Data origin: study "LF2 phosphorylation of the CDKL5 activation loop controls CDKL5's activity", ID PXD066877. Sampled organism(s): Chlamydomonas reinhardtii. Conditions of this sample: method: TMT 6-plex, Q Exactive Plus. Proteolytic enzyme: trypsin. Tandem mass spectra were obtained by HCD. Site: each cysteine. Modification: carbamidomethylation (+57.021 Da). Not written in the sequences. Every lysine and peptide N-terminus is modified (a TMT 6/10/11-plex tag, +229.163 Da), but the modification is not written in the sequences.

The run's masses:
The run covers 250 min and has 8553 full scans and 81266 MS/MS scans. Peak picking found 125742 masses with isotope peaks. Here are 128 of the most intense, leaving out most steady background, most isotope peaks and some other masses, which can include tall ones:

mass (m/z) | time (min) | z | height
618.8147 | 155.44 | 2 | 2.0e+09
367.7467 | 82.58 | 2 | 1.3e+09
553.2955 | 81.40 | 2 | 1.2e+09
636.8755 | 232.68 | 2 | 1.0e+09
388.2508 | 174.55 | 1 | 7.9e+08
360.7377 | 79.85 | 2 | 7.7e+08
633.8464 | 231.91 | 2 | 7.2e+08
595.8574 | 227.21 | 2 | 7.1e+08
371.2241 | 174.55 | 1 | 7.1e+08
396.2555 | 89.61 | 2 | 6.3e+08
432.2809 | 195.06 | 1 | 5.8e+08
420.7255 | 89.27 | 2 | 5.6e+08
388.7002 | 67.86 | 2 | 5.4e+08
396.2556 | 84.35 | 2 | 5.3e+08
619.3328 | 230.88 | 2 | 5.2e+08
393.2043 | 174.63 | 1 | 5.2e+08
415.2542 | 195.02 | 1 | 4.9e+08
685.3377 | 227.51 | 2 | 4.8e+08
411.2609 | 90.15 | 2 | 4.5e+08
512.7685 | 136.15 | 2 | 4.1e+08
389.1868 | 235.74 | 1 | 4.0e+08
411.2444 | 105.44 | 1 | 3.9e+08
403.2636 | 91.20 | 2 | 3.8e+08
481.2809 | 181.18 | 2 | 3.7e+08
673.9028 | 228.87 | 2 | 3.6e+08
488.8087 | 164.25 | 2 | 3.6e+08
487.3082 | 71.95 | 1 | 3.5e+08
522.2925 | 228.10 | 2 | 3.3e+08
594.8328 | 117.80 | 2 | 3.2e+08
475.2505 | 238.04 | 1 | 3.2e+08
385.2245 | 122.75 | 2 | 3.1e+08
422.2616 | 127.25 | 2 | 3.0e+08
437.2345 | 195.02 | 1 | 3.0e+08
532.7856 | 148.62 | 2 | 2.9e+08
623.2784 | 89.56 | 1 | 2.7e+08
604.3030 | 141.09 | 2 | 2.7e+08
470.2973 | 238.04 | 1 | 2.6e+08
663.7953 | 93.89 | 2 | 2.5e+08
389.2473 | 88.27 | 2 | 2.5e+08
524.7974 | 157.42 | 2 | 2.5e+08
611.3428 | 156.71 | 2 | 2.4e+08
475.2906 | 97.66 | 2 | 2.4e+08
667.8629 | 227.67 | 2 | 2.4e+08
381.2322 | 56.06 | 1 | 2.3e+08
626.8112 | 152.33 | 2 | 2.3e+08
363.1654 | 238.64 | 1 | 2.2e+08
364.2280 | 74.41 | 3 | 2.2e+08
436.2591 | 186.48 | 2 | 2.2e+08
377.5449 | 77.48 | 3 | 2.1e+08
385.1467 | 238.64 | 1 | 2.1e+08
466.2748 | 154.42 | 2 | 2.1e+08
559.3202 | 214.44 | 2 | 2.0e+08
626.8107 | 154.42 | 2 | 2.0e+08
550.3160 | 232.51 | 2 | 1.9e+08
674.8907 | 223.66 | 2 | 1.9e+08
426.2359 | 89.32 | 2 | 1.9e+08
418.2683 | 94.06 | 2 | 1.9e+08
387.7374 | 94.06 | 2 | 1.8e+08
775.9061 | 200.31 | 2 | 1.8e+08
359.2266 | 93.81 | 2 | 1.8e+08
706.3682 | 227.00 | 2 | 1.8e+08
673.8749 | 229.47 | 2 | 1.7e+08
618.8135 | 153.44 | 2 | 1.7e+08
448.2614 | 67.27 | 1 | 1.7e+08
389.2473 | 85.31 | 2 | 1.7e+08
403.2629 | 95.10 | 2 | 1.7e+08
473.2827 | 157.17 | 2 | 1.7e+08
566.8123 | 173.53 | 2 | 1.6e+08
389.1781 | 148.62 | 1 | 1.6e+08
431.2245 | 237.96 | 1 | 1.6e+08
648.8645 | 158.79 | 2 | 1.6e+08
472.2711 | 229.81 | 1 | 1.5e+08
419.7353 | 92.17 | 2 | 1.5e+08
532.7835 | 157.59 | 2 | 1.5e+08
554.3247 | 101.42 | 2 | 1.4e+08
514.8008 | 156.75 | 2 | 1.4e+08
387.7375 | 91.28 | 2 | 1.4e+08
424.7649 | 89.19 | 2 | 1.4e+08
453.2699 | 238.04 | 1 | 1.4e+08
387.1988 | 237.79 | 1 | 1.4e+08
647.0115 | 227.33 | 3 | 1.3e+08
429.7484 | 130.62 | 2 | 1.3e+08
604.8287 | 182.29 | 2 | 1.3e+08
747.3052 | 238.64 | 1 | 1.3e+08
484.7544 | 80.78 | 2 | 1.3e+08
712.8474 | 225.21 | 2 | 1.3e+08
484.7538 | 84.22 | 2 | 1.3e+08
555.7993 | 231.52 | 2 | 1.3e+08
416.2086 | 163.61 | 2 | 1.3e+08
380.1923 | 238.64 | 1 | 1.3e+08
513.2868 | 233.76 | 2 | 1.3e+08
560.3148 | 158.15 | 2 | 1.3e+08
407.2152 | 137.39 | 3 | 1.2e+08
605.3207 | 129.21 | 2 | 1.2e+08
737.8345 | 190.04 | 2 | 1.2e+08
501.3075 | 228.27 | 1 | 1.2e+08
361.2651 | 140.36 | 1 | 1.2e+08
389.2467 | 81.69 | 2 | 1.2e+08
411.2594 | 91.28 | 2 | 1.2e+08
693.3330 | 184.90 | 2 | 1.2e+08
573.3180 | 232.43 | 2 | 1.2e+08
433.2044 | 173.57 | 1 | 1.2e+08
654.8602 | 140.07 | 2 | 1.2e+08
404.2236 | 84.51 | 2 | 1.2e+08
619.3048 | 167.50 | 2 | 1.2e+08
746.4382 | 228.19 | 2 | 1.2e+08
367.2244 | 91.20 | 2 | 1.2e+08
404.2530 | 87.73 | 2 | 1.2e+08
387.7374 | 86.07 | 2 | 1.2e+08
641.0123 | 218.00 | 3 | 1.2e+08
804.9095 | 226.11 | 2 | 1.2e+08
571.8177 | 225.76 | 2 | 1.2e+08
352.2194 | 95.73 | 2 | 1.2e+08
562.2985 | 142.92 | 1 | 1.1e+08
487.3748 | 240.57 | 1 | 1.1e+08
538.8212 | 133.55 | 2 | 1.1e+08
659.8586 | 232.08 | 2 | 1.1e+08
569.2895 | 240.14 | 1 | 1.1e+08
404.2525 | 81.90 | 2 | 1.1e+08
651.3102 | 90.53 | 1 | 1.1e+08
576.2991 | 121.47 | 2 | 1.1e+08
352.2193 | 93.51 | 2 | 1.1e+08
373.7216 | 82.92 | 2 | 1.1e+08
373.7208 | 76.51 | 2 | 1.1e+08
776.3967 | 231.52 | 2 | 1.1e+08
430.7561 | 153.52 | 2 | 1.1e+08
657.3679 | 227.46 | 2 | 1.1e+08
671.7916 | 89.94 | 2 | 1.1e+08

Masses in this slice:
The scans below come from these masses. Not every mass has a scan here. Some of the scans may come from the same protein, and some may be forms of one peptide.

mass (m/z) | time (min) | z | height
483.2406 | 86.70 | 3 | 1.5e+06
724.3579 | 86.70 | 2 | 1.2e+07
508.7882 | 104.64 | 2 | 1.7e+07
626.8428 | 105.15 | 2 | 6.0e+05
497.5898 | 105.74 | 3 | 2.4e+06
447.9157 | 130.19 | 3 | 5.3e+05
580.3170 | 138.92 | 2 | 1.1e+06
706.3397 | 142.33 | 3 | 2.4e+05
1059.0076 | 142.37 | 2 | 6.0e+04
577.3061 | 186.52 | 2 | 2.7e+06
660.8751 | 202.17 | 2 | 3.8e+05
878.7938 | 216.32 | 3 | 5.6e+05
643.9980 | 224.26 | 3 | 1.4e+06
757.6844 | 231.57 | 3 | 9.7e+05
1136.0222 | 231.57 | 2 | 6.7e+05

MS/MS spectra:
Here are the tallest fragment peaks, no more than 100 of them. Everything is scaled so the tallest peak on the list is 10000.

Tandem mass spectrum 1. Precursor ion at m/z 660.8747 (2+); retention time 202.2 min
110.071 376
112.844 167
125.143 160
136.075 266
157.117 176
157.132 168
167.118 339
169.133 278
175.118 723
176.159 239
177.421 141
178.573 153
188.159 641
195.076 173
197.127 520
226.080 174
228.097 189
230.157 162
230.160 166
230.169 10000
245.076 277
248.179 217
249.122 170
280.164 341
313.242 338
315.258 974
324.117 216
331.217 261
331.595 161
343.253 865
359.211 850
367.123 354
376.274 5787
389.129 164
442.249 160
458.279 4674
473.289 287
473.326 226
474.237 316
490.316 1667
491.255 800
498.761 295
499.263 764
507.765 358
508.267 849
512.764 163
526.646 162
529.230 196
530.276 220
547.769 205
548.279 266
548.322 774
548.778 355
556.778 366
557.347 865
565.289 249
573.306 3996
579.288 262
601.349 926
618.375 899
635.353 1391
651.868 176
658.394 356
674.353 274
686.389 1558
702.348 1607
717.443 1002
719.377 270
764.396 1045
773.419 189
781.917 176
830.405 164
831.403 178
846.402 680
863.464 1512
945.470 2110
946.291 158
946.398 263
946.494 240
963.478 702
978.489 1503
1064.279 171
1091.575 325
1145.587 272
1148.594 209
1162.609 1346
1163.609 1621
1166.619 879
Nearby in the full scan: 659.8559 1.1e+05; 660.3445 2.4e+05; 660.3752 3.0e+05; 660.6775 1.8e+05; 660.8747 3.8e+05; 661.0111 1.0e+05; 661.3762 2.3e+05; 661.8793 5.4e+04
Interpretation: IDVESGDK
Assignment confidence: 0.95
Runners-up: LDVESGDK (0.05)
Mass alone cannot separate the I and L versions.
Protein: Rieske domain-containing protein (CHLRE_04g219450v5, A0A2K3DU59)
Annotation, assuming the first:
| m/z | ion |
|---|---|
| 230.169 | intact tag |
| 315.258 | a1 |
| 343.253 | b1 |
| 376.274 | y1 |
| 389.129 | int(ESGD) |
| 458.279 | b2 |
| 473.289 | y2-H2O |
| 548.322 | y3 |
| 557.347 | b3 |
| 635.353 | y4 |
| 651.868 | precursor-H2O(2+) |
| 658.394 | a4 |
| 686.389 | b4 |
| 764.396 | y5 |
| 773.419 | b5 |
| 863.464 | y6 |
| 945.470 | b7 |
| 978.489 | y7 |

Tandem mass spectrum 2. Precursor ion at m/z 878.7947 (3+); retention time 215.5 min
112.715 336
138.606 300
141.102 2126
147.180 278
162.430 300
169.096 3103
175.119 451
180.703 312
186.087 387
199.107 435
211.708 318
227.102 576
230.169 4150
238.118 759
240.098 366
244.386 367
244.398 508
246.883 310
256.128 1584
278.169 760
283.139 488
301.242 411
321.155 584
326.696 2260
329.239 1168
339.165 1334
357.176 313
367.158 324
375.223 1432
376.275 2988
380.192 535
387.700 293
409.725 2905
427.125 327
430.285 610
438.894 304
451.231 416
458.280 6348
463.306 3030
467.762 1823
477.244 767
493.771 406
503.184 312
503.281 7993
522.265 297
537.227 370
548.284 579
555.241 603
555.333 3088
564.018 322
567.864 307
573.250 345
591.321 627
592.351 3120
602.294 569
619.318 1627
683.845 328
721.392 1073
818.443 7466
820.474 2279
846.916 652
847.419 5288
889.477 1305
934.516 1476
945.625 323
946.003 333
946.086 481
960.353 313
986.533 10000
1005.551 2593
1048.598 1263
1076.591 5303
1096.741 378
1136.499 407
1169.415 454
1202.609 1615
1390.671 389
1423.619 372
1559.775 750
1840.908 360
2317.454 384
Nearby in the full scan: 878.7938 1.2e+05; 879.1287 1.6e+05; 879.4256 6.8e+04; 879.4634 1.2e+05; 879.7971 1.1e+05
Interpretation: VEPPPANAAPASTSEPAPEESK
Assignment confidence: 0.99
Protein: Rieske domain-containing protein (CHLRE_04g219450v5, A0A2K3DU59)
Annotation:
| m/z | ion |
|---|---|
| 141.102 | int(PA-CO) |
| 169.096 | int(PA) |
| 186.087 | int(AN) |
| 199.107 | int(EP-CO) |
| 227.102 | int(EP) |
| 230.169 | intact tag |
| 238.118 | int(PAS-H2O) |
| 256.128 | int(PAS) |
| 283.139 | int(PAN) |
| 301.242 | a1 |
| 329.239 | b1 |
| 357.176 | int(PAST) |
| 376.275 | y1 |
| 380.192 | int(PPAN) |
| 409.725 | y5(2+) |
| 430.285 | a2 |
| 451.231 | int(PPANA) |
| 458.280 | b2 |
| 463.306 | y2 |
| 477.244 | int(PPPAN) |
| 493.771 | y7(2+) |
| 522.265 | int(PPANAA) |
| 548.284 | int(PPPANA) |
| 555.333 | b3 |
| 573.250 | int(PASTSE) |
| 592.351 | y3 |
| 721.392 | y4 |
| 818.443 | y5 |
| 820.474 | b6 |
| 889.477 | y6 |
| 934.516 | b7 |
| 986.533 | y7 |
| 1005.551 | b8 |
| 1048.598 | a9 |
| 1076.591 | b9 |
| 1202.609 | y9 |

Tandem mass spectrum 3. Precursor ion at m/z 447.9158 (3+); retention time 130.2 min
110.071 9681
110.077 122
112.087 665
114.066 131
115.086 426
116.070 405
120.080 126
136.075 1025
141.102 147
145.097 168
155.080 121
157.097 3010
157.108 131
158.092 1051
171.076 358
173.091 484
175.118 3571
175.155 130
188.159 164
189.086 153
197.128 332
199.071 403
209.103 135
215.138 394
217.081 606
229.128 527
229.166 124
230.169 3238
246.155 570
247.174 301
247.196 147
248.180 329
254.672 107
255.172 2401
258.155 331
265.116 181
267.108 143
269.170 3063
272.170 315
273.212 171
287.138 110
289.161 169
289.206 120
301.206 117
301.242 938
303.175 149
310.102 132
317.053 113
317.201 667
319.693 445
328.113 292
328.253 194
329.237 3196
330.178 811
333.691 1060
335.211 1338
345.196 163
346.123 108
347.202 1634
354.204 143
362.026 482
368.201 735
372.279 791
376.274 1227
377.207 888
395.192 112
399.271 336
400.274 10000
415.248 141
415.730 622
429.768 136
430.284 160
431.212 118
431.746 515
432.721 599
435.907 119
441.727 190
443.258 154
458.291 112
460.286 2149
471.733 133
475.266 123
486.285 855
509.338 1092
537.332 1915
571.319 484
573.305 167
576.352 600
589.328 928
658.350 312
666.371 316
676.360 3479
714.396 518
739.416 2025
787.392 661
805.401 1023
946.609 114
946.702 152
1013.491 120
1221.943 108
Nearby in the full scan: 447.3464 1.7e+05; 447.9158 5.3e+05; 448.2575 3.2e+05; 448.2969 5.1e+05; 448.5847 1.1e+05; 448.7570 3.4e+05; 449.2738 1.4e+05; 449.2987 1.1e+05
Interpretation: VAHESEITAR
Assignment confidence: 0.99
Protein: Uncharacterized protein (CHLRE_03g177650v5, A0A2K3DXH6)
Annotation:
| m/z | ion |
|---|---|
| 110.071 | H immonium |
| 112.087 | R-NH3 immonium |
| 145.097 | int(TA-CO) |
| 155.080 | int(TA-H2O) |
| 157.108 | y1-H2O |
| 158.092 | y1-NH3 |
| 173.091 | int(TA) |
| 175.118 | y1 |
| 189.086 | int(ES-CO) |
| 197.128 | int(IT-H2O) |
| 199.071 | int(ES-H2O) |
| 209.103 | int(AH) |
| 215.138 | int(IT) |
| 217.081 | int(ES) |
| 229.128 | y2-NH3 |
| 230.169 | intact tag |
| 246.155 | y2 |
| 267.108 | int(HE) |
| 269.170 | b3(2+) |
| 301.242 | a1 |
| 328.113 | int(ESE-H2O) |
| 329.237 | b1 |
| 330.178 | y3-NH3 |
| 333.691 | b4(2+) |
| 346.123 | int(ESE) |
| 347.202 | y3 |
| 368.201 | b5-H2O(2+) |
| 372.279 | a2 |
| 377.207 | b5(2+) |
| 400.274 | b2 |
| 431.212 | int(SEIT) |
| 432.721 | b6-H2O(2+) |
| 441.727 | b6(2+) |
| 443.258 | y4-NH3 |
| 460.286 | y4 |
| 471.733 | y8(2+) |
| 509.338 | a3 |
| 537.332 | b3 |
| 571.319 | y5-H2O |
| 589.328 | y5 |
| 658.350 | y6-H2O |
| 666.371 | b4 |
| 676.360 | y6 |
| 787.392 | y7-H2O |
| 805.401 | y7 |
| 1013.491 | y9 |

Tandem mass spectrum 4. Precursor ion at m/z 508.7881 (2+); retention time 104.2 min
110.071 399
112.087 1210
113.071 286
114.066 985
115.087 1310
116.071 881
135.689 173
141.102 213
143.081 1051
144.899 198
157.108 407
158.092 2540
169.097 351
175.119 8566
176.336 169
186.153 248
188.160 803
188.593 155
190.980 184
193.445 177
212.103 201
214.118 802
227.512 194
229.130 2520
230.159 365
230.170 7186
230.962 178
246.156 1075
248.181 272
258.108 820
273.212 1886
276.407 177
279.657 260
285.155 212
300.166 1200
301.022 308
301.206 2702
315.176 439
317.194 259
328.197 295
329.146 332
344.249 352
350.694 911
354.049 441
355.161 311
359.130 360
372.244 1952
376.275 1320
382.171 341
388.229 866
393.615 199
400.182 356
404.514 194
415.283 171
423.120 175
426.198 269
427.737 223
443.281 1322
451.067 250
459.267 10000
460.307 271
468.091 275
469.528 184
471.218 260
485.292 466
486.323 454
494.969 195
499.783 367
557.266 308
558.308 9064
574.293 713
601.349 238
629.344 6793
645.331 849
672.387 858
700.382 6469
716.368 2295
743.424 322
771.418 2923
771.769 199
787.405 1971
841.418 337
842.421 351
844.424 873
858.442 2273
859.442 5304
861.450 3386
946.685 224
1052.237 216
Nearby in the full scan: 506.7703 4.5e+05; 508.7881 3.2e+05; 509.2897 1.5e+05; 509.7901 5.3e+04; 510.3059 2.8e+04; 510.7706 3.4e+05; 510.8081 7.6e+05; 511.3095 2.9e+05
Interpretation: AAADAAAAR
Assignment confidence: 0.99
Protein: Uncharacterized protein (CHLRE_01g009850v5, A0A2K3E5B7)
Annotation:
| m/z | ion |
|---|---|
| 112.087 | R-NH3 immonium |
| 115.087 | int(AA-CO) |
| 143.081 | int(AA) |
| 157.108 | y1-H2O |
| 158.092 | y1-NH3 |
| 175.119 | y1 |
| 214.118 | int(AAA) |
| 229.130 | y2-NH3 |
| 230.170 | intact tag |
| 246.156 | y2 |
| 258.108 | int(AAD) |
| 273.212 | a1 |
| 285.155 | int(AAAA) |
| 300.166 | y3-NH3 |
| 301.206 | b1 |
| 317.194 | y3 |
| 329.146 | int(AADA) |
| 344.249 | a2 |
| 372.244 | b2 |
| 388.229 | y4 |
| 415.283 | a3 |
| 443.281 | b3 |
| 459.267 | y5 |
| 499.783 | precursor-H2O(2+) |
| 557.266 | y6-NH3 |
| 558.308 | b4 |
| 574.293 | y6 |
| 601.349 | a5 |
| 629.344 | b5 |
| 645.331 | y7 |
| 672.387 | a6 |
| 700.382 | b6 |
| 716.368 | y8 |
| 743.424 | a7 |
| 771.418 | b7 |

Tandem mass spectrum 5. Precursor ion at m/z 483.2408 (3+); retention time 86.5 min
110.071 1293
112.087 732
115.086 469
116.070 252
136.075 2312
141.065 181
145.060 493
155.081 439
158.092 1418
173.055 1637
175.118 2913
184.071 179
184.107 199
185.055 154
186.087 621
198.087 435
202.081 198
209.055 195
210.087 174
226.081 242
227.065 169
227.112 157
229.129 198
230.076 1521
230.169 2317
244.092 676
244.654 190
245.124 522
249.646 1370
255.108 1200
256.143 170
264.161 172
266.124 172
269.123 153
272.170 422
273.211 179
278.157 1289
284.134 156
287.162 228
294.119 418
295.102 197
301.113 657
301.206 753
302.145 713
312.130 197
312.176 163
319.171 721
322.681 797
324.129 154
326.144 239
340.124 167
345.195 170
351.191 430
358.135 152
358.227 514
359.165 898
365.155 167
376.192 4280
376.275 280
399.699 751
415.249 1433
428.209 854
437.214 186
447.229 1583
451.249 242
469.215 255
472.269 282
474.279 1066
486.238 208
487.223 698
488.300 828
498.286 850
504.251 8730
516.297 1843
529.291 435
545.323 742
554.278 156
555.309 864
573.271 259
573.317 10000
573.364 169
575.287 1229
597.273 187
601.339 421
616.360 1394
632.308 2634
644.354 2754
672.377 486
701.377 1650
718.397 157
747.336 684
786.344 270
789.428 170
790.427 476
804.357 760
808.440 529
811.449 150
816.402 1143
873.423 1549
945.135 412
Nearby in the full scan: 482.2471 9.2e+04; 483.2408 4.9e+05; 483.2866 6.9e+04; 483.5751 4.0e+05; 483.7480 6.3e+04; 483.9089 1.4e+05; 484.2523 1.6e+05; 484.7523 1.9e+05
Interpretation: AGGTGAGDGAGAGGSR
Assignment confidence: 0.99
Protein: Uncharacterized protein (CHLRE_01g009850v5, A0A2K3E5B7)
Annotation:
| m/z | ion |
|---|---|
| 112.087 | R-NH3 immonium |
| 145.060 | int(GS) |
| 158.092 | y1-NH3 |
| 173.055 | int(GD) |
| 175.118 | y1 |
| 184.071 | int(GGS-H2O) |
| 186.087 | int(GAG) |
| 202.081 | int(GGS) |
| 230.076 | int(GDG) |
| 230.169 | intact tag |
| 244.092 | int(AGD) |
| 245.124 | y2-NH3 |
| 273.211 | a1 |
| 301.113 | int(GAGD) |
| 301.206 | b1 |
| 302.145 | y3-NH3 |
| 319.171 | y3 |
| 358.227 | b2 |
| 359.165 | y4-NH3 |
| 376.192 | y4 |
| 415.249 | b3 |
| 447.229 | y5 |
| 486.238 | y6-H2O |
| 487.223 | y6-NH3 |
| 488.300 | a4 |
| 498.286 | b4-H2O |
| 504.251 | y6 |
| 516.297 | b4 |
| 545.323 | a5 |
| 555.309 | b5-H2O |
| 573.317 | b5 |
| 575.287 | y7 |
| 616.360 | a6 |
| 632.308 | y8 |
| 644.354 | b6 |
| 701.377 | b7 |
| 747.336 | y9 |
| 786.344 | y10-H2O |
| 804.357 | y10 |
| 816.402 | b8 |
| 873.423 | b9 |

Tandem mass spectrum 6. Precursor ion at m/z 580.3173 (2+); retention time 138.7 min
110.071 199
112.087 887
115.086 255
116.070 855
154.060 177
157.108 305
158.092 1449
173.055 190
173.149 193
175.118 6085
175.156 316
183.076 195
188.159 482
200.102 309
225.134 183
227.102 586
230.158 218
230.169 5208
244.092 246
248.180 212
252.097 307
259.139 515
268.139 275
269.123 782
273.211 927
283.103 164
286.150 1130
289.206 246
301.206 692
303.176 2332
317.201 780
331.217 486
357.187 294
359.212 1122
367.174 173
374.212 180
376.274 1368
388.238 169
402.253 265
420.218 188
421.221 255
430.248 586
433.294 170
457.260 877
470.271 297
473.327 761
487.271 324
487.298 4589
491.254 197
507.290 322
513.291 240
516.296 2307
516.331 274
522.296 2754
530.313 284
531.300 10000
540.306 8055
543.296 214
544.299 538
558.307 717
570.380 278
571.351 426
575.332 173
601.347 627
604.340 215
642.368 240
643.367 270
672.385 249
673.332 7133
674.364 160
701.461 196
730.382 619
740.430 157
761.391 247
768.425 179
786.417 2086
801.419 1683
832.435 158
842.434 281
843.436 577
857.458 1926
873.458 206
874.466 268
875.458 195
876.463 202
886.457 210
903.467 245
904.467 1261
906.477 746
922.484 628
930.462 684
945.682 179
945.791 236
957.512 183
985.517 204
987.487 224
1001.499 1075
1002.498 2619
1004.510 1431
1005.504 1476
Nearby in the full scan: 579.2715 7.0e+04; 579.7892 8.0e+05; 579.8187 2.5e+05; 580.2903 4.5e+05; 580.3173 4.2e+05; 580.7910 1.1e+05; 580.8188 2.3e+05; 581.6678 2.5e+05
Interpretation: EAGADLAQR
Assignment confidence: 0.99
Protein: Uncharacterized protein (CHLRE_03g177650v5, A0A2K3DXH6)
Annotation:
| m/z | ion |
|---|---|
| 112.087 | R-NH3 immonium |
| 157.108 | y1-H2O |
| 158.092 | y1-NH3 |
| 175.118 | y1 |
| 200.102 | int(AQ) |
| 230.169 | intact tag |
| 244.092 | int(GAD) |
| 286.150 | y2-NH3 |
| 303.176 | y2 |
| 331.217 | a1 |
| 357.187 | y3-NH3 |
| 359.212 | b1 |
| 374.212 | y3 |
| 402.253 | a2 |
| 430.248 | b2 |
| 470.271 | y4-NH3 |
| 487.271 | b3 |
| 487.298 | y4 |
| 530.313 | a4 |
| 558.307 | b4 |
| 673.332 | b5 |
| 730.382 | y7 |
| 786.417 | b6 |
| 801.419 | y8 |
| 857.458 | b7 |
| 957.512 | a8 |
| 985.517 | b8 |

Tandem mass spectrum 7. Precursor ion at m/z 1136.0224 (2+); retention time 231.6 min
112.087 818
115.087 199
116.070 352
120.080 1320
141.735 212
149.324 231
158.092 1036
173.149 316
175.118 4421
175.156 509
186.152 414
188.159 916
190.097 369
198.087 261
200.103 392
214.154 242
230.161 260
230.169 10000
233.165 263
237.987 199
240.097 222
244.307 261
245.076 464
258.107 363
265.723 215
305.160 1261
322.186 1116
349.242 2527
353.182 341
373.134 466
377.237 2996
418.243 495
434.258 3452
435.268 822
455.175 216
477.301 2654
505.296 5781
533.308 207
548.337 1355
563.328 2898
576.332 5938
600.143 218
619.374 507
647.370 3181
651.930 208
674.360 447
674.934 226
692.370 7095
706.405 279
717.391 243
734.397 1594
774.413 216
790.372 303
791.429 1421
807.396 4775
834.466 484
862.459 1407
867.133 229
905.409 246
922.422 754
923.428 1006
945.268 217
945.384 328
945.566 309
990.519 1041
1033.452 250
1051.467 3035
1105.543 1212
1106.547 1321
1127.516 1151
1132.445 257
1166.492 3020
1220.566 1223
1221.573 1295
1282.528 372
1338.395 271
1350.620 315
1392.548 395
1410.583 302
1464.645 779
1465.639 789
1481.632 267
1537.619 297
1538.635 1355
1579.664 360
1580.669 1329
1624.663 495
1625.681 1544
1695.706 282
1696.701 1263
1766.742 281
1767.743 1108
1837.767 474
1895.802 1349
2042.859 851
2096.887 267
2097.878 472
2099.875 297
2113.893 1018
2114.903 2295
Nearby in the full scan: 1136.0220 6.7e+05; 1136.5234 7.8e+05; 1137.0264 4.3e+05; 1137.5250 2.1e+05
Interpretation: FGAAASGAQDDEDDEQLFR
Assignment confidence: 0.99
Protein: Uncharacterized protein (CHLRE_01g009850v5, A0A2K3E5B7)
Annotation:
| m/z | ion |
|---|---|
| 112.087 | R-NH3 immonium |
| 120.080 | F immonium |
| 158.092 | y1-NH3 |
| 175.118 | y1 |
| 200.103 | int(AQ) |
| 230.169 | intact tag |
| 240.097 | int(EQ-H2O) |
| 245.076 | int(DE) |
| 258.107 | int(EQ) |
| 305.160 | y2-NH3 |
| 322.186 | y2 |
| 349.242 | a1 |
| 373.134 | int(DEQ) |
| 377.237 | b1 |
| 418.243 | y3-NH3 |
| 434.258 | b2 |
| 435.268 | y3 |
| 477.301 | a3 |
| 505.296 | b3 |
| 548.337 | a4 |
| 563.328 | y4 |
| 576.332 | b4 |
| 619.374 | a5 |
| 647.370 | b5 |
| 674.360 | y5-H2O |
| 692.370 | y5 |
| 706.405 | a6 |
| 734.397 | b6 |
| 790.372 | y6-NH3 |
| 791.429 | b7 |
| 807.396 | y6 |
| 834.466 | a8 |
| 862.459 | b8 |
| 922.422 | y7 |
| 990.519 | b9 |
| 1033.452 | y8-H2O |
| 1051.467 | y8 |
| 1105.543 | b10 |
| 1106.547 | b10 iso1 |
| 1166.492 | y9 |
| 1220.566 | b11 |
| 1221.573 | b11 iso1 |
| 1392.548 | y11-NH3 |
| 1464.645 | b13 |
| 1465.639 | b13 iso1 |
| 1579.664 | b14 |
| 1624.663 | y14 |
| 1695.706 | y15 |
| 1766.742 | y16 |
| 1837.767 | y17 |

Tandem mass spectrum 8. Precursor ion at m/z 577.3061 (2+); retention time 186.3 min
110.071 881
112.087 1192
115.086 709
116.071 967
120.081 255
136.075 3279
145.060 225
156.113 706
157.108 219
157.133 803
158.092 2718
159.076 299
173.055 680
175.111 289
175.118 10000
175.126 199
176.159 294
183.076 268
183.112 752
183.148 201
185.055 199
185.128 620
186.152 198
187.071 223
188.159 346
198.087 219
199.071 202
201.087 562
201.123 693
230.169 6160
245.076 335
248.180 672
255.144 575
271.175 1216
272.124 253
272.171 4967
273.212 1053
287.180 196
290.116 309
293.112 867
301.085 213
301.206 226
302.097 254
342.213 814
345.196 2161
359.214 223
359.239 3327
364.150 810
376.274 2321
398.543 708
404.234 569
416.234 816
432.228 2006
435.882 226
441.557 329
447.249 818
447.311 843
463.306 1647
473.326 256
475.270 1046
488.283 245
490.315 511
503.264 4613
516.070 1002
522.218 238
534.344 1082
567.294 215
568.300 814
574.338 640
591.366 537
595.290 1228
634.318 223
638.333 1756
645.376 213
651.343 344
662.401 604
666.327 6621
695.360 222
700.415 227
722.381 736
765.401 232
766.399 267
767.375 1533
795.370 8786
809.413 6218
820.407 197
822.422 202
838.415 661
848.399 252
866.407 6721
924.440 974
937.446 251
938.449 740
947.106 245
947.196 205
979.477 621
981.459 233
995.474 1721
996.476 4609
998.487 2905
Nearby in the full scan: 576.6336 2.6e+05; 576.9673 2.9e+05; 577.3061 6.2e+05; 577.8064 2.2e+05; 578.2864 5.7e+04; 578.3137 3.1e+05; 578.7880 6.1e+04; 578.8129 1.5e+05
Interpretation: DSAYEALR
Assignment confidence: 0.99
Protein: Uncharacterized protein (CHLRE_03g177650v5, A0A2K3DXH6)
Annotation:
| m/z | ion |
|---|---|
| 112.087 | R-NH3 immonium |
| 136.075 | Y immonium |
| 157.108 | y1-H2O |
| 157.133 | int(AL-CO) |
| 158.092 | y1-NH3 |
| 159.076 | int(SA) |
| 175.118 | y1 |
| 183.076 | int(EA-H2O) |
| 185.128 | int(AL) |
| 201.087 | int(EA) |
| 230.169 | intact tag |
| 271.175 | y2-NH3 |
| 293.112 | int(YE) |
| 342.213 | y3-NH3 |
| 345.196 | b1 |
| 359.239 | y3 |
| 364.150 | int(AYE) |
| 404.234 | a2 |
| 432.228 | b2 |
| 475.270 | a3 |
| 488.283 | y4 |
| 503.264 | b3 |
| 568.300 | precursor-H2O(2+) |
| 634.318 | y5-NH3 |
| 638.333 | a4 |
| 651.343 | y5 |
| 666.327 | b4 |
| 722.381 | y6 |
| 767.375 | a5 |
| 795.370 | b5 |
| 809.413 | y7 |
| 838.415 | a6 |
| 848.399 | b6-H2O |
| 866.407 | b6 |

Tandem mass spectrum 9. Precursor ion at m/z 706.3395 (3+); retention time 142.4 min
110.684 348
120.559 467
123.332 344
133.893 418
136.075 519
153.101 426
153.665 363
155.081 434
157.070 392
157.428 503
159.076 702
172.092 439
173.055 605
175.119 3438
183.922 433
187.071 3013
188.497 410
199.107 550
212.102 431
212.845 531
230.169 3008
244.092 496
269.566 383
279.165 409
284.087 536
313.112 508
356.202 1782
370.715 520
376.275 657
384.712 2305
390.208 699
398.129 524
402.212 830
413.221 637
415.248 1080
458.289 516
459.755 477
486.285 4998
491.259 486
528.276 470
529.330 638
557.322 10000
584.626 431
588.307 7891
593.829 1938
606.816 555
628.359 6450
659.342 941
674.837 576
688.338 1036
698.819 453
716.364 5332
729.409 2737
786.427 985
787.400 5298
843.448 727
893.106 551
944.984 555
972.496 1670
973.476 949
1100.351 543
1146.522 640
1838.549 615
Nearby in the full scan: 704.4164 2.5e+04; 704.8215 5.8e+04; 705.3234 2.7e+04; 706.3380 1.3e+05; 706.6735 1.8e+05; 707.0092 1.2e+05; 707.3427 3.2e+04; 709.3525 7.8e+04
Interpretation: GGAAAATGGEGDGEAGAPTSGAR
Assignment confidence: 0.99
Protein: Uncharacterized protein (CHLRE_03g177650v5, A0A2K3DXH6)
Annotation:
| m/z | ion |
|---|---|
| 159.076 | int(TG) |
| 173.055 | int(GD) |
| 175.119 | y1 |
| 187.071 | int(GE) |
| 199.107 | int(PT) |
| 230.169 | intact tag |
| 244.092 | int(GGE) |
| 390.208 | y4 |
| 415.248 | b3 |
| 458.289 | a4 |
| 486.285 | b4 |
| 491.259 | y5 |
| 529.330 | a5 |
| 557.322 | b5 |
| 588.307 | y6 |
| 628.359 | b6 |
| 659.342 | y7 |
| 716.364 | y8 |
| 729.409 | b7 |
| 786.427 | b8 |
| 787.400 | y9 |
| 843.448 | b9 |
| 972.496 | b10 |

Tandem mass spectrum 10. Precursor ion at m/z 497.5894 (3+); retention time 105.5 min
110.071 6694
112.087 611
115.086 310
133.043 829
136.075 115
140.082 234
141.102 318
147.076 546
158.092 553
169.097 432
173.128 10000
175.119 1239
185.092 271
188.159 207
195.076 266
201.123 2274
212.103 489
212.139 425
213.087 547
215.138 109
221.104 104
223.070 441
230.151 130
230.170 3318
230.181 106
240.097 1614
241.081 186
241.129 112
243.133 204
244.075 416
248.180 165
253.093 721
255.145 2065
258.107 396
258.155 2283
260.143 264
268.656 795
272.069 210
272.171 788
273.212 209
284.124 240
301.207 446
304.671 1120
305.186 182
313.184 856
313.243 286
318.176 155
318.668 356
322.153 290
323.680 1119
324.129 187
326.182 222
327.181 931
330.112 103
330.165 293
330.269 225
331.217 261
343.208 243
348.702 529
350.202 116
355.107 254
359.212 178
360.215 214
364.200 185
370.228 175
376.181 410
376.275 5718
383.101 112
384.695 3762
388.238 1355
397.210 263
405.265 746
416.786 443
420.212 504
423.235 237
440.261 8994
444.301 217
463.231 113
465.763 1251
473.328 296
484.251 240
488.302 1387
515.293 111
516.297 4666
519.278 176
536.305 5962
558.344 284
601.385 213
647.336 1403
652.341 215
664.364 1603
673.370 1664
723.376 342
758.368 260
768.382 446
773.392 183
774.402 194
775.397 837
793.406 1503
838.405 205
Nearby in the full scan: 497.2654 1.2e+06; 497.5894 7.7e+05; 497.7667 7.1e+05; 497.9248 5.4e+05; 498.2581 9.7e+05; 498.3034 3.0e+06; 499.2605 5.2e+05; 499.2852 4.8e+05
Interpretation: ASQHDAPDPAPR
Assignment confidence: 0.99
Protein: Uncharacterized protein (CHLRE_01g009850v5, A0A2K3E5B7)
Annotation:
| m/z | ion |
|---|---|
| 110.071 | H immonium |
| 112.087 | R-NH3 immonium |
| 158.092 | y1-NH3 |
| 175.119 | y1 |
| 230.170 | intact tag |
| 255.145 | y2-NH3 |
| 272.171 | y2 |
| 273.212 | a1 |
| 284.124 | int(DAP) |
| 301.207 | b1 |
| 318.176 | b4-H2O(2+) |
| 318.668 | b4-NH3(2+) |
| 324.129 | int(HDA) |
| 326.182 | y3-NH3 |
| 327.181 | b4(2+) |
| 343.208 | y3 |
| 370.228 | b2-H2O |
| 376.181 | b5-NH3(2+) |
| 384.695 | b5(2+) |
| 388.238 | b2 |
| 420.212 | b6(2+) |
| 423.235 | y4-NH3 |
| 440.261 | y4 |
| 488.302 | a3 |
| 516.297 | b3 |
| 652.341 | y6 |
| 723.376 | y7 |
| 768.382 | b5 |
| 838.405 | y8 |

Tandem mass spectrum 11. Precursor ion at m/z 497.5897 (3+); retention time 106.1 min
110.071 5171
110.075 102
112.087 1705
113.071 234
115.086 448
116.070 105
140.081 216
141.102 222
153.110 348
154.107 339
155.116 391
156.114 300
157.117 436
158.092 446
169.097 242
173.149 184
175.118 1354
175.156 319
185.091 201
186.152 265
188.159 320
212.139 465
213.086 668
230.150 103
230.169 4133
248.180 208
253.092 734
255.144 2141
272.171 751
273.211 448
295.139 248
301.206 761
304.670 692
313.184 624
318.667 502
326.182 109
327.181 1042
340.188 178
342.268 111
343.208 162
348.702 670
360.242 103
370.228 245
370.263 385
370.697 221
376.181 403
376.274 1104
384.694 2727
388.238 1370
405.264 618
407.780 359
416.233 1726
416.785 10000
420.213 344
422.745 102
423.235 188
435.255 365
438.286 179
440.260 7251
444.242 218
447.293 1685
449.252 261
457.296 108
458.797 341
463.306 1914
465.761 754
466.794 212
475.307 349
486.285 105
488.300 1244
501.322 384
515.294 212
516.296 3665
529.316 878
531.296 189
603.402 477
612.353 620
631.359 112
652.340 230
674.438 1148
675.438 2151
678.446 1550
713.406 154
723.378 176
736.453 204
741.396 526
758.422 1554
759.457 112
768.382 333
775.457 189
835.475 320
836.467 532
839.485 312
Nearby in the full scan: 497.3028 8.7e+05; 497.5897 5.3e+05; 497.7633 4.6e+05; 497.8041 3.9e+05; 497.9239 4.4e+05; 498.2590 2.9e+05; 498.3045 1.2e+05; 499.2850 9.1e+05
Same precursor as scan 10. Shared peaks include that scan's b5(2+), b6(2+), y1, y2, y3, y4, y6 and y7.
Interpretation: ASQHDAPDPAPR
Assignment confidence: 0.99
Protein: Uncharacterized protein (CHLRE_01g009850v5, A0A2K3E5B7)
Annotation:
| m/z | ion |
|---|---|
| 110.071 | H immonium |
| 112.087 | R-NH3 immonium |
| 158.092 | y1-NH3 |
| 175.118 | y1 |
| 230.169 | intact tag |
| 255.144 | y2-NH3 |
| 272.171 | y2 |
| 273.211 | a1 |
| 301.206 | b1 |
| 318.667 | b4-NH3(2+) |
| 326.182 | y3-NH3 |
| 327.181 | b4(2+) |
| 343.208 | y3 |
| 360.242 | a2 |
| 370.228 | b2-H2O |
| 376.181 | b5-NH3(2+) |
| 384.694 | b5(2+) |
| 388.238 | b2 |
| 420.213 | b6(2+) |
| 423.235 | y4-NH3 |
| 440.260 | y4 |
| 488.300 | a3 |
| 516.296 | b3 |
| 652.340 | y6 |
| 723.378 | y7 |
| 768.382 | b5 |

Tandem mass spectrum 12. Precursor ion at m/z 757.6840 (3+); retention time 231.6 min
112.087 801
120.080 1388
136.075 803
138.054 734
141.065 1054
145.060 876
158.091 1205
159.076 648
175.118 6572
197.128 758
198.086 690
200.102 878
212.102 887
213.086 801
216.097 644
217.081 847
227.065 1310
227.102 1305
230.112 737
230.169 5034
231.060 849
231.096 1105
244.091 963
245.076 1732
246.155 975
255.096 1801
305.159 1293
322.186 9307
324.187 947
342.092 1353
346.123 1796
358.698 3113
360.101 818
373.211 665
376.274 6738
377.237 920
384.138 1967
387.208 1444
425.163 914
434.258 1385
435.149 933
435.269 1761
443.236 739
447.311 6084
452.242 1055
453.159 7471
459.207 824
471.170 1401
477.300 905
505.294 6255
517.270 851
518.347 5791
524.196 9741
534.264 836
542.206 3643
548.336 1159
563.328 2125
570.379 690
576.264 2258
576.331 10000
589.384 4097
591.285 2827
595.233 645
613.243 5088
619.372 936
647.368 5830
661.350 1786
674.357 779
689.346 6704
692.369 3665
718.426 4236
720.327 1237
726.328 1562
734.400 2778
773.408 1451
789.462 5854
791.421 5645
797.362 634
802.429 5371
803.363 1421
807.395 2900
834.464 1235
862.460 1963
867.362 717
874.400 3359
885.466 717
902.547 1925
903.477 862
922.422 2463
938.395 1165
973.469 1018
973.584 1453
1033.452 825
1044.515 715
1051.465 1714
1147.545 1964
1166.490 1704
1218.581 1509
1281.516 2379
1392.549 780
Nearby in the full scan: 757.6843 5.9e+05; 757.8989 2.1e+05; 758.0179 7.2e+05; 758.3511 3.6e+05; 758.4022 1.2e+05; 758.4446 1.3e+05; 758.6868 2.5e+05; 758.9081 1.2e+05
The same neutral mass as scan 7, in a different charge state and at about the same time. The peaks in common include scan 7's y2, y3, y4, y5, y6, y7, y8 and y9.
Interpretation: FGAAASGAQDDEDDEQLFR
Assignment confidence: 0.99
Protein: Uncharacterized protein (CHLRE_01g009850v5, A0A2K3E5B7)
Annotation:
| m/z | ion |
|---|---|
| 112.087 | R-NH3 immonium |
| 120.080 | F immonium |
| 158.091 | y1-NH3 |
| 175.118 | y1 |
| 198.086 | int(ASG-H2O) |
| 200.102 | int(GAA) |
| 212.102 | int(AAS-H2O) |
| 216.097 | int(ASG) |
| 230.112 | int(AAS) |
| 230.169 | intact tag |
| 305.159 | y2-NH3 |
| 322.186 | y2 |
| 342.092 | int(DDE-H2O) |
| 360.101 | int(DDE) |
| 377.237 | b1 |
| 434.258 | b2 |
| 435.269 | y3 |
| 477.300 | a3 |
| 505.294 | b3 |
| 548.336 | a4 |
| 563.328 | y4 |
| 576.331 | b4 |
| 619.372 | a5 |
| 647.368 | b5 |
| 674.357 | y5-H2O |
| 692.369 | y5 |
| 734.400 | b6 |
| 773.408 | b7-H2O |
| 791.421 | b7 |
| 807.395 | y6 |
| 834.464 | a8 |
| 862.460 | b8 |
| 922.422 | y7 |
| 1033.452 | y8-H2O |
| 1051.465 | y8 |
| 1166.490 | y9 |
| 1281.516 | y10 |
| 1392.549 | y11-NH3 |

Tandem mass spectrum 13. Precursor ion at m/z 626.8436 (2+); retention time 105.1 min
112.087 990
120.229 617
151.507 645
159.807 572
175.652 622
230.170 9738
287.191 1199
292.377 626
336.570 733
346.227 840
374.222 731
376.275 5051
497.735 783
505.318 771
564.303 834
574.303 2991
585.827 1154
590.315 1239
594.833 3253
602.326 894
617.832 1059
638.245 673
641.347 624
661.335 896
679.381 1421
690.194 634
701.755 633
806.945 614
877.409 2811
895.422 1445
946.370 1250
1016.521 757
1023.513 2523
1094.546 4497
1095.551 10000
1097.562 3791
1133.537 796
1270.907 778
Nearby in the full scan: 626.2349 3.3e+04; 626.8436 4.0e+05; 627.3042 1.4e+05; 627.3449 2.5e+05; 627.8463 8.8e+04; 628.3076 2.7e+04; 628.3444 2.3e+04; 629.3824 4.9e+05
Interpretation: GSAESSEK
Assignment confidence: 0.90
Protein: ENTH domain-containing protein (CHLRE_12g545150v5, A0A2K3D6L3)
Annotation:
| m/z | ion |
|---|---|
| 230.170 | intact tag |
| 287.191 | b1 |
| 346.227 | a2 |
| 374.222 | b2 |
| 376.275 | y1 |
| 505.318 | y2 |
| 574.303 | b4 |
| 617.832 | precursor-H2O(2+) |
| 661.335 | b5 |
| 679.381 | y4 |
| 877.409 | b7 |

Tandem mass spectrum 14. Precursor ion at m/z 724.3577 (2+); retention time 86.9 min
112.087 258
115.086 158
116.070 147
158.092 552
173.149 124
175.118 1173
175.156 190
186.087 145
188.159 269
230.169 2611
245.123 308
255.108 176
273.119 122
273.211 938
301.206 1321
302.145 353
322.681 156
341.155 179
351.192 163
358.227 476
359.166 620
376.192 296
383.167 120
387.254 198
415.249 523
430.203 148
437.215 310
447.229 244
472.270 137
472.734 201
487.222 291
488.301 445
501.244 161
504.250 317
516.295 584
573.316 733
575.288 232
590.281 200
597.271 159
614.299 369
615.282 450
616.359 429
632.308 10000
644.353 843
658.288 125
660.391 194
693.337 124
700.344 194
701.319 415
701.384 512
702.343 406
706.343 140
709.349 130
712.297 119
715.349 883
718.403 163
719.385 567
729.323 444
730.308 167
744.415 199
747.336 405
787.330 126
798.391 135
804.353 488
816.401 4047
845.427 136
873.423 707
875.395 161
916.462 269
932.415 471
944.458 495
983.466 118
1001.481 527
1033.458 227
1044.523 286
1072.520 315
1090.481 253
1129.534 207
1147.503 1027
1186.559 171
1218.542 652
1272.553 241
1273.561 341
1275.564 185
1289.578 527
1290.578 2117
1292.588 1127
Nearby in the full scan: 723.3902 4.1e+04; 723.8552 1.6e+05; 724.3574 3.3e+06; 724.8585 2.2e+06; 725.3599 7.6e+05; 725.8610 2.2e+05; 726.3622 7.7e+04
Same neutral mass as scan 5, at another charge and at about the same time. The peaks in common include that scan's y1, y4, y5, y6, y7, y8, y9 and y10.
Interpretation: AGGTGAGDGAGAGGSR
Assignment confidence: 0.99
Protein: Uncharacterized protein (CHLRE_01g009850v5, A0A2K3E5B7)
Annotation:
| m/z | ion |
|---|---|
| 112.087 | R-NH3 immonium |
| 158.092 | y1-NH3 |
| 175.118 | y1 |
| 186.087 | int(GAG) |
| 230.169 | intact tag |
| 245.123 | y2-NH3 |
| 273.119 | int(GGTG) |
| 273.211 | a1 |
| 301.206 | b1 |
| 302.145 | y3-NH3 |
| 358.227 | b2 |
| 359.166 | y4-NH3 |
| 376.192 | y4 |
| 387.254 | a3 |
| 415.249 | b3 |
| 430.203 | y5-NH3 |
| 447.229 | y5 |
| 487.222 | y6-NH3 |
| 488.301 | a4 |
| 504.250 | y6 |
| 516.295 | b4 |
| 573.316 | b5 |
| 575.288 | y7 |
| 614.299 | y8-H2O |
| 615.282 | y8-NH3 |
| 616.359 | a6 |
| 632.308 | y8 |
| 644.353 | b6 |
| 715.349 | precursor-H2O(2+) |
| 729.323 | y9-H2O |
| 730.308 | y9-NH3 |
| 747.336 | y9 |
| 787.330 | y10-NH3 |
| 798.391 | b8-H2O |
| 804.353 | y10 |
| 816.401 | b8 |
| 845.427 | a9 |
| 873.423 | b9 |
| 875.395 | y11 |
| 916.462 | a10 |
| 932.415 | y12 |
| 944.458 | b10 |
| 983.466 | b11-H2O |
| 1001.481 | b11 |
| 1033.458 | y13 |
| 1044.523 | a12 |
| 1072.520 | b12 |
| 1090.481 | y14 |
| 1129.534 | b13 |
| 1147.503 | y15 |
| 1186.559 | b14 |

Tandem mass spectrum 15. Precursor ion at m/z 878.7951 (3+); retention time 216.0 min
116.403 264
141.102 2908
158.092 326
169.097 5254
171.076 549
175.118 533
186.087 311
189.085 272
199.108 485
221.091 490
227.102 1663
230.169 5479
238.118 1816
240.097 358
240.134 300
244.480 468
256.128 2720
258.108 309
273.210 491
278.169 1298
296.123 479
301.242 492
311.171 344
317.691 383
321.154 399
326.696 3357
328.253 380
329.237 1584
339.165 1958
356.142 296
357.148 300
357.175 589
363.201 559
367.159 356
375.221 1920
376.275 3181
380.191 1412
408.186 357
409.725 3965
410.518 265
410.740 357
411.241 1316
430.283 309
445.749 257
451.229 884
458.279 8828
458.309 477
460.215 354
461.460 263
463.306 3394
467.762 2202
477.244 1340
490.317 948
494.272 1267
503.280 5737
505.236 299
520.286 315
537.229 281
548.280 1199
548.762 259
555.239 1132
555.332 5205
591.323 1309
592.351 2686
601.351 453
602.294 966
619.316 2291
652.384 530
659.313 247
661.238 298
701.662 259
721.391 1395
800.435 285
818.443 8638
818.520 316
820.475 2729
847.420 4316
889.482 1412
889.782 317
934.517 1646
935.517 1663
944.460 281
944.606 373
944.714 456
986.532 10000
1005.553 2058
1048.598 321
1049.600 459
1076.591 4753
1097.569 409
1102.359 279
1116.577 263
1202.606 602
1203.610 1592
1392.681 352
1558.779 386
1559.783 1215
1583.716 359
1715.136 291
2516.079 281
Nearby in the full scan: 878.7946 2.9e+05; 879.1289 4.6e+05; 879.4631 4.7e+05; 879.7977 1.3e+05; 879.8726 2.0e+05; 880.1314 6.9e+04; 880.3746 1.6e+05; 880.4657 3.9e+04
Same precursor as scan 2. The peaks in common include that scan's y2, y3, y4, y5, y5(2+), y6, y7 and y9.
Interpretation: VEPPPANAAPASTSEPAPEESK
Assignment confidence: 0.99
Protein: Rieske domain-containing protein (CHLRE_04g219450v5, A0A2K3DU59)
Annotation:
| m/z | ion |
|---|---|
| 141.102 | int(PA-CO) |
| 158.092 | int(AN-CO) |
| 169.097 | int(PA) |
| 171.076 | int(ST-H2O) |
| 186.087 | int(AN) |
| 189.085 | int(ST) |
| 199.108 | int(EP-CO) |
| 227.102 | int(EP) |
| 230.169 | intact tag |
| 238.118 | int(PAS-H2O) |
| 240.134 | int(AAP) |
| 256.128 | int(PAS) |
| 301.242 | a1 |
| 311.171 | int(AAPA) |
| 329.237 | b1 |
| 356.142 | int(PEE) |
| 357.175 | int(PAST) |
| 363.201 | int(PPPA) |
| 376.275 | y1 |
| 380.191 | int(PPAN) |
| 409.725 | y5(2+) |
| 430.283 | a2 |
| 451.229 | int(PPANA) |
| 458.279 | b2 |
| 463.306 | y2 |
| 477.244 | int(PPPAN) |
| 548.280 | int(PPPANA) |
| 555.332 | b3 |
| 592.351 | y3 |
| 652.384 | b4 |
| 721.391 | y4 |
| 800.435 | y5-H2O |
| 818.443 | y5 |
| 820.475 | b6 |
| 889.482 | y6 |
| 934.517 | b7 |
| 935.517 | b7 iso1 |
| 986.532 | y7 |
| 1005.553 | b8 |
| 1048.598 | a9 |
| 1076.591 | b9 |
| 1097.569 | y8-H2O |
| 1202.606 | y9 |
| 1558.779 | y13 |

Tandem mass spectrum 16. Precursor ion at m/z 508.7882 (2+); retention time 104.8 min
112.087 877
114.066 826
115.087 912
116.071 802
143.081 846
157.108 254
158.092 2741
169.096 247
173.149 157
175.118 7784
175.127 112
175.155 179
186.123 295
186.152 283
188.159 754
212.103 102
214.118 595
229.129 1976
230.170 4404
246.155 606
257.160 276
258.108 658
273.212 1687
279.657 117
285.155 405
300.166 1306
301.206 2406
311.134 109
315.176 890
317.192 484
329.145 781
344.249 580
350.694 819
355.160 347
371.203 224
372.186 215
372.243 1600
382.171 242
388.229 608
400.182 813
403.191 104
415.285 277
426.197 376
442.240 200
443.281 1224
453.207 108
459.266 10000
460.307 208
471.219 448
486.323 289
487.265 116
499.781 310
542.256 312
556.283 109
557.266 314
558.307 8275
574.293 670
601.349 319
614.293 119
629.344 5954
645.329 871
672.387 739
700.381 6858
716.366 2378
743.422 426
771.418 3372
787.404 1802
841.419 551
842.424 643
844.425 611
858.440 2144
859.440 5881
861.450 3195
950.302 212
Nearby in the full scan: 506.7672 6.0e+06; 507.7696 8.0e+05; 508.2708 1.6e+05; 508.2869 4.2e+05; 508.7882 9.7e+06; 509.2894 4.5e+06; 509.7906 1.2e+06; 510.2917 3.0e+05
The same precursor as scan 4. Recurring here: that scan's y1, y2, y3, y4, y5, y6, y7 and y8.
Interpretation: AAADAAAAR
Assignment confidence: 0.99
Protein: Uncharacterized protein (CHLRE_01g009850v5, A0A2K3E5B7)
Annotation:
| m/z | ion |
|---|---|
| 112.087 | R-NH3 immonium |
| 115.087 | int(AA-CO) |
| 143.081 | int(AA) |
| 157.108 | y1-H2O |
| 158.092 | y1-NH3 |
| 175.118 | y1 |
| 214.118 | int(AAA) |
| 229.129 | y2-NH3 |
| 230.170 | intact tag |
| 246.155 | y2 |
| 258.108 | int(AAD) |
| 273.212 | a1 |
| 285.155 | int(AAAA) |
| 300.166 | y3-NH3 |
| 301.206 | b1 |
| 317.192 | y3 |
| 329.145 | int(AADA) |
| 344.249 | a2 |
| 371.203 | y4-NH3 |
| 372.243 | b2 |
| 388.229 | y4 |
| 415.285 | a3 |
| 442.240 | y5-NH3 |
| 443.281 | b3 |
| 459.266 | y5 |
| 499.781 | precursor-H2O(2+) |
| 556.283 | y6-H2O |
| 557.266 | y6-NH3 |
| 558.307 | b4 |
| 574.293 | y6 |
| 601.349 | a5 |
| 629.344 | b5 |
| 645.329 | y7 |
| 672.387 | a6 |
| 700.381 | b6 |
| 716.366 | y8 |
| 743.422 | a7 |
| 771.418 | b7 |

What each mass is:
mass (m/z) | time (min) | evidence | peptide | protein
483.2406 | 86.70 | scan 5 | AGGTGAGDGAGAGGSR | Uncharacterized protein (A0A2K3E5B7)
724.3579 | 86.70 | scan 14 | AGGTGAGDGAGAGGSR | Uncharacterized protein (A0A2K3E5B7)
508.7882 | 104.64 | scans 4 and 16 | AAADAAAAR | Uncharacterized protein (A0A2K3E5B7)
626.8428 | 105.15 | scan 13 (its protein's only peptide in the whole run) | GSAESSEK | ENTH domain-containing protein (A0A2K3D6L3) (rests on one peptide)
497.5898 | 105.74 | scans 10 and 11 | ASQHDAPDPAPR | Uncharacterized protein (A0A2K3E5B7)
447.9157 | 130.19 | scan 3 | VAHESEITAR | Uncharacterized protein (A0A2K3DXH6)
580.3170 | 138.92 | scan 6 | EAGADLAQR | Uncharacterized protein (A0A2K3DXH6)
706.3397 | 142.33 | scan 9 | GGAAAATGGEGDGEAGAPTSGAR | Uncharacterized protein (A0A2K3DXH6)
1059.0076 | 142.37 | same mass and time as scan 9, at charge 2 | GGAAAATGGEGDGEAGAPTSGAR | Uncharacterized protein (A0A2K3DXH6)
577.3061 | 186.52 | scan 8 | DSAYEALR | Uncharacterized protein (A0A2K3DXH6)
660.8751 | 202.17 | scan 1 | IDVESGDK | Rieske domain-containing protein (A0A2K3DU59)
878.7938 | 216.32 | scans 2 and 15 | VEPPPANAAPASTSEPAPEESK | Rieske domain-containing protein (A0A2K3DU59)
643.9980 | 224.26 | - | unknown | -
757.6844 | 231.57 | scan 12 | FGAAASGAQDDEDDEQLFR | Uncharacterized protein (A0A2K3E5B7)
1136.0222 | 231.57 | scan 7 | FGAAASGAQDDEDDEQLFR | Uncharacterized protein (A0A2K3E5B7)

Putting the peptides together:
- Scans 1, 2 and 15: 2 peptides of Rieske domain-containing protein (CHLRE_04g219450v5, A0A2K3DU59). These scans cover residues 34-55 and 130-137 of its 239 residues.
- Scans 3, 6, 8 and 9: 4 peptides of Uncharacterized protein (CHLRE_03g177650v5, A0A2K3DXH6). These scans cover residues 454-471, 1065-1087 and 1953-1961 of its 2707 residues.
- Scans 4, 5, 7, 10, 11, 12, 14 and 16: 4 peptides of Uncharacterized protein (CHLRE_01g009850v5, A0A2K3E5B7). These scans cover residues 83-94, 447-465, 522-530 and 730-745 of its 1216 residues.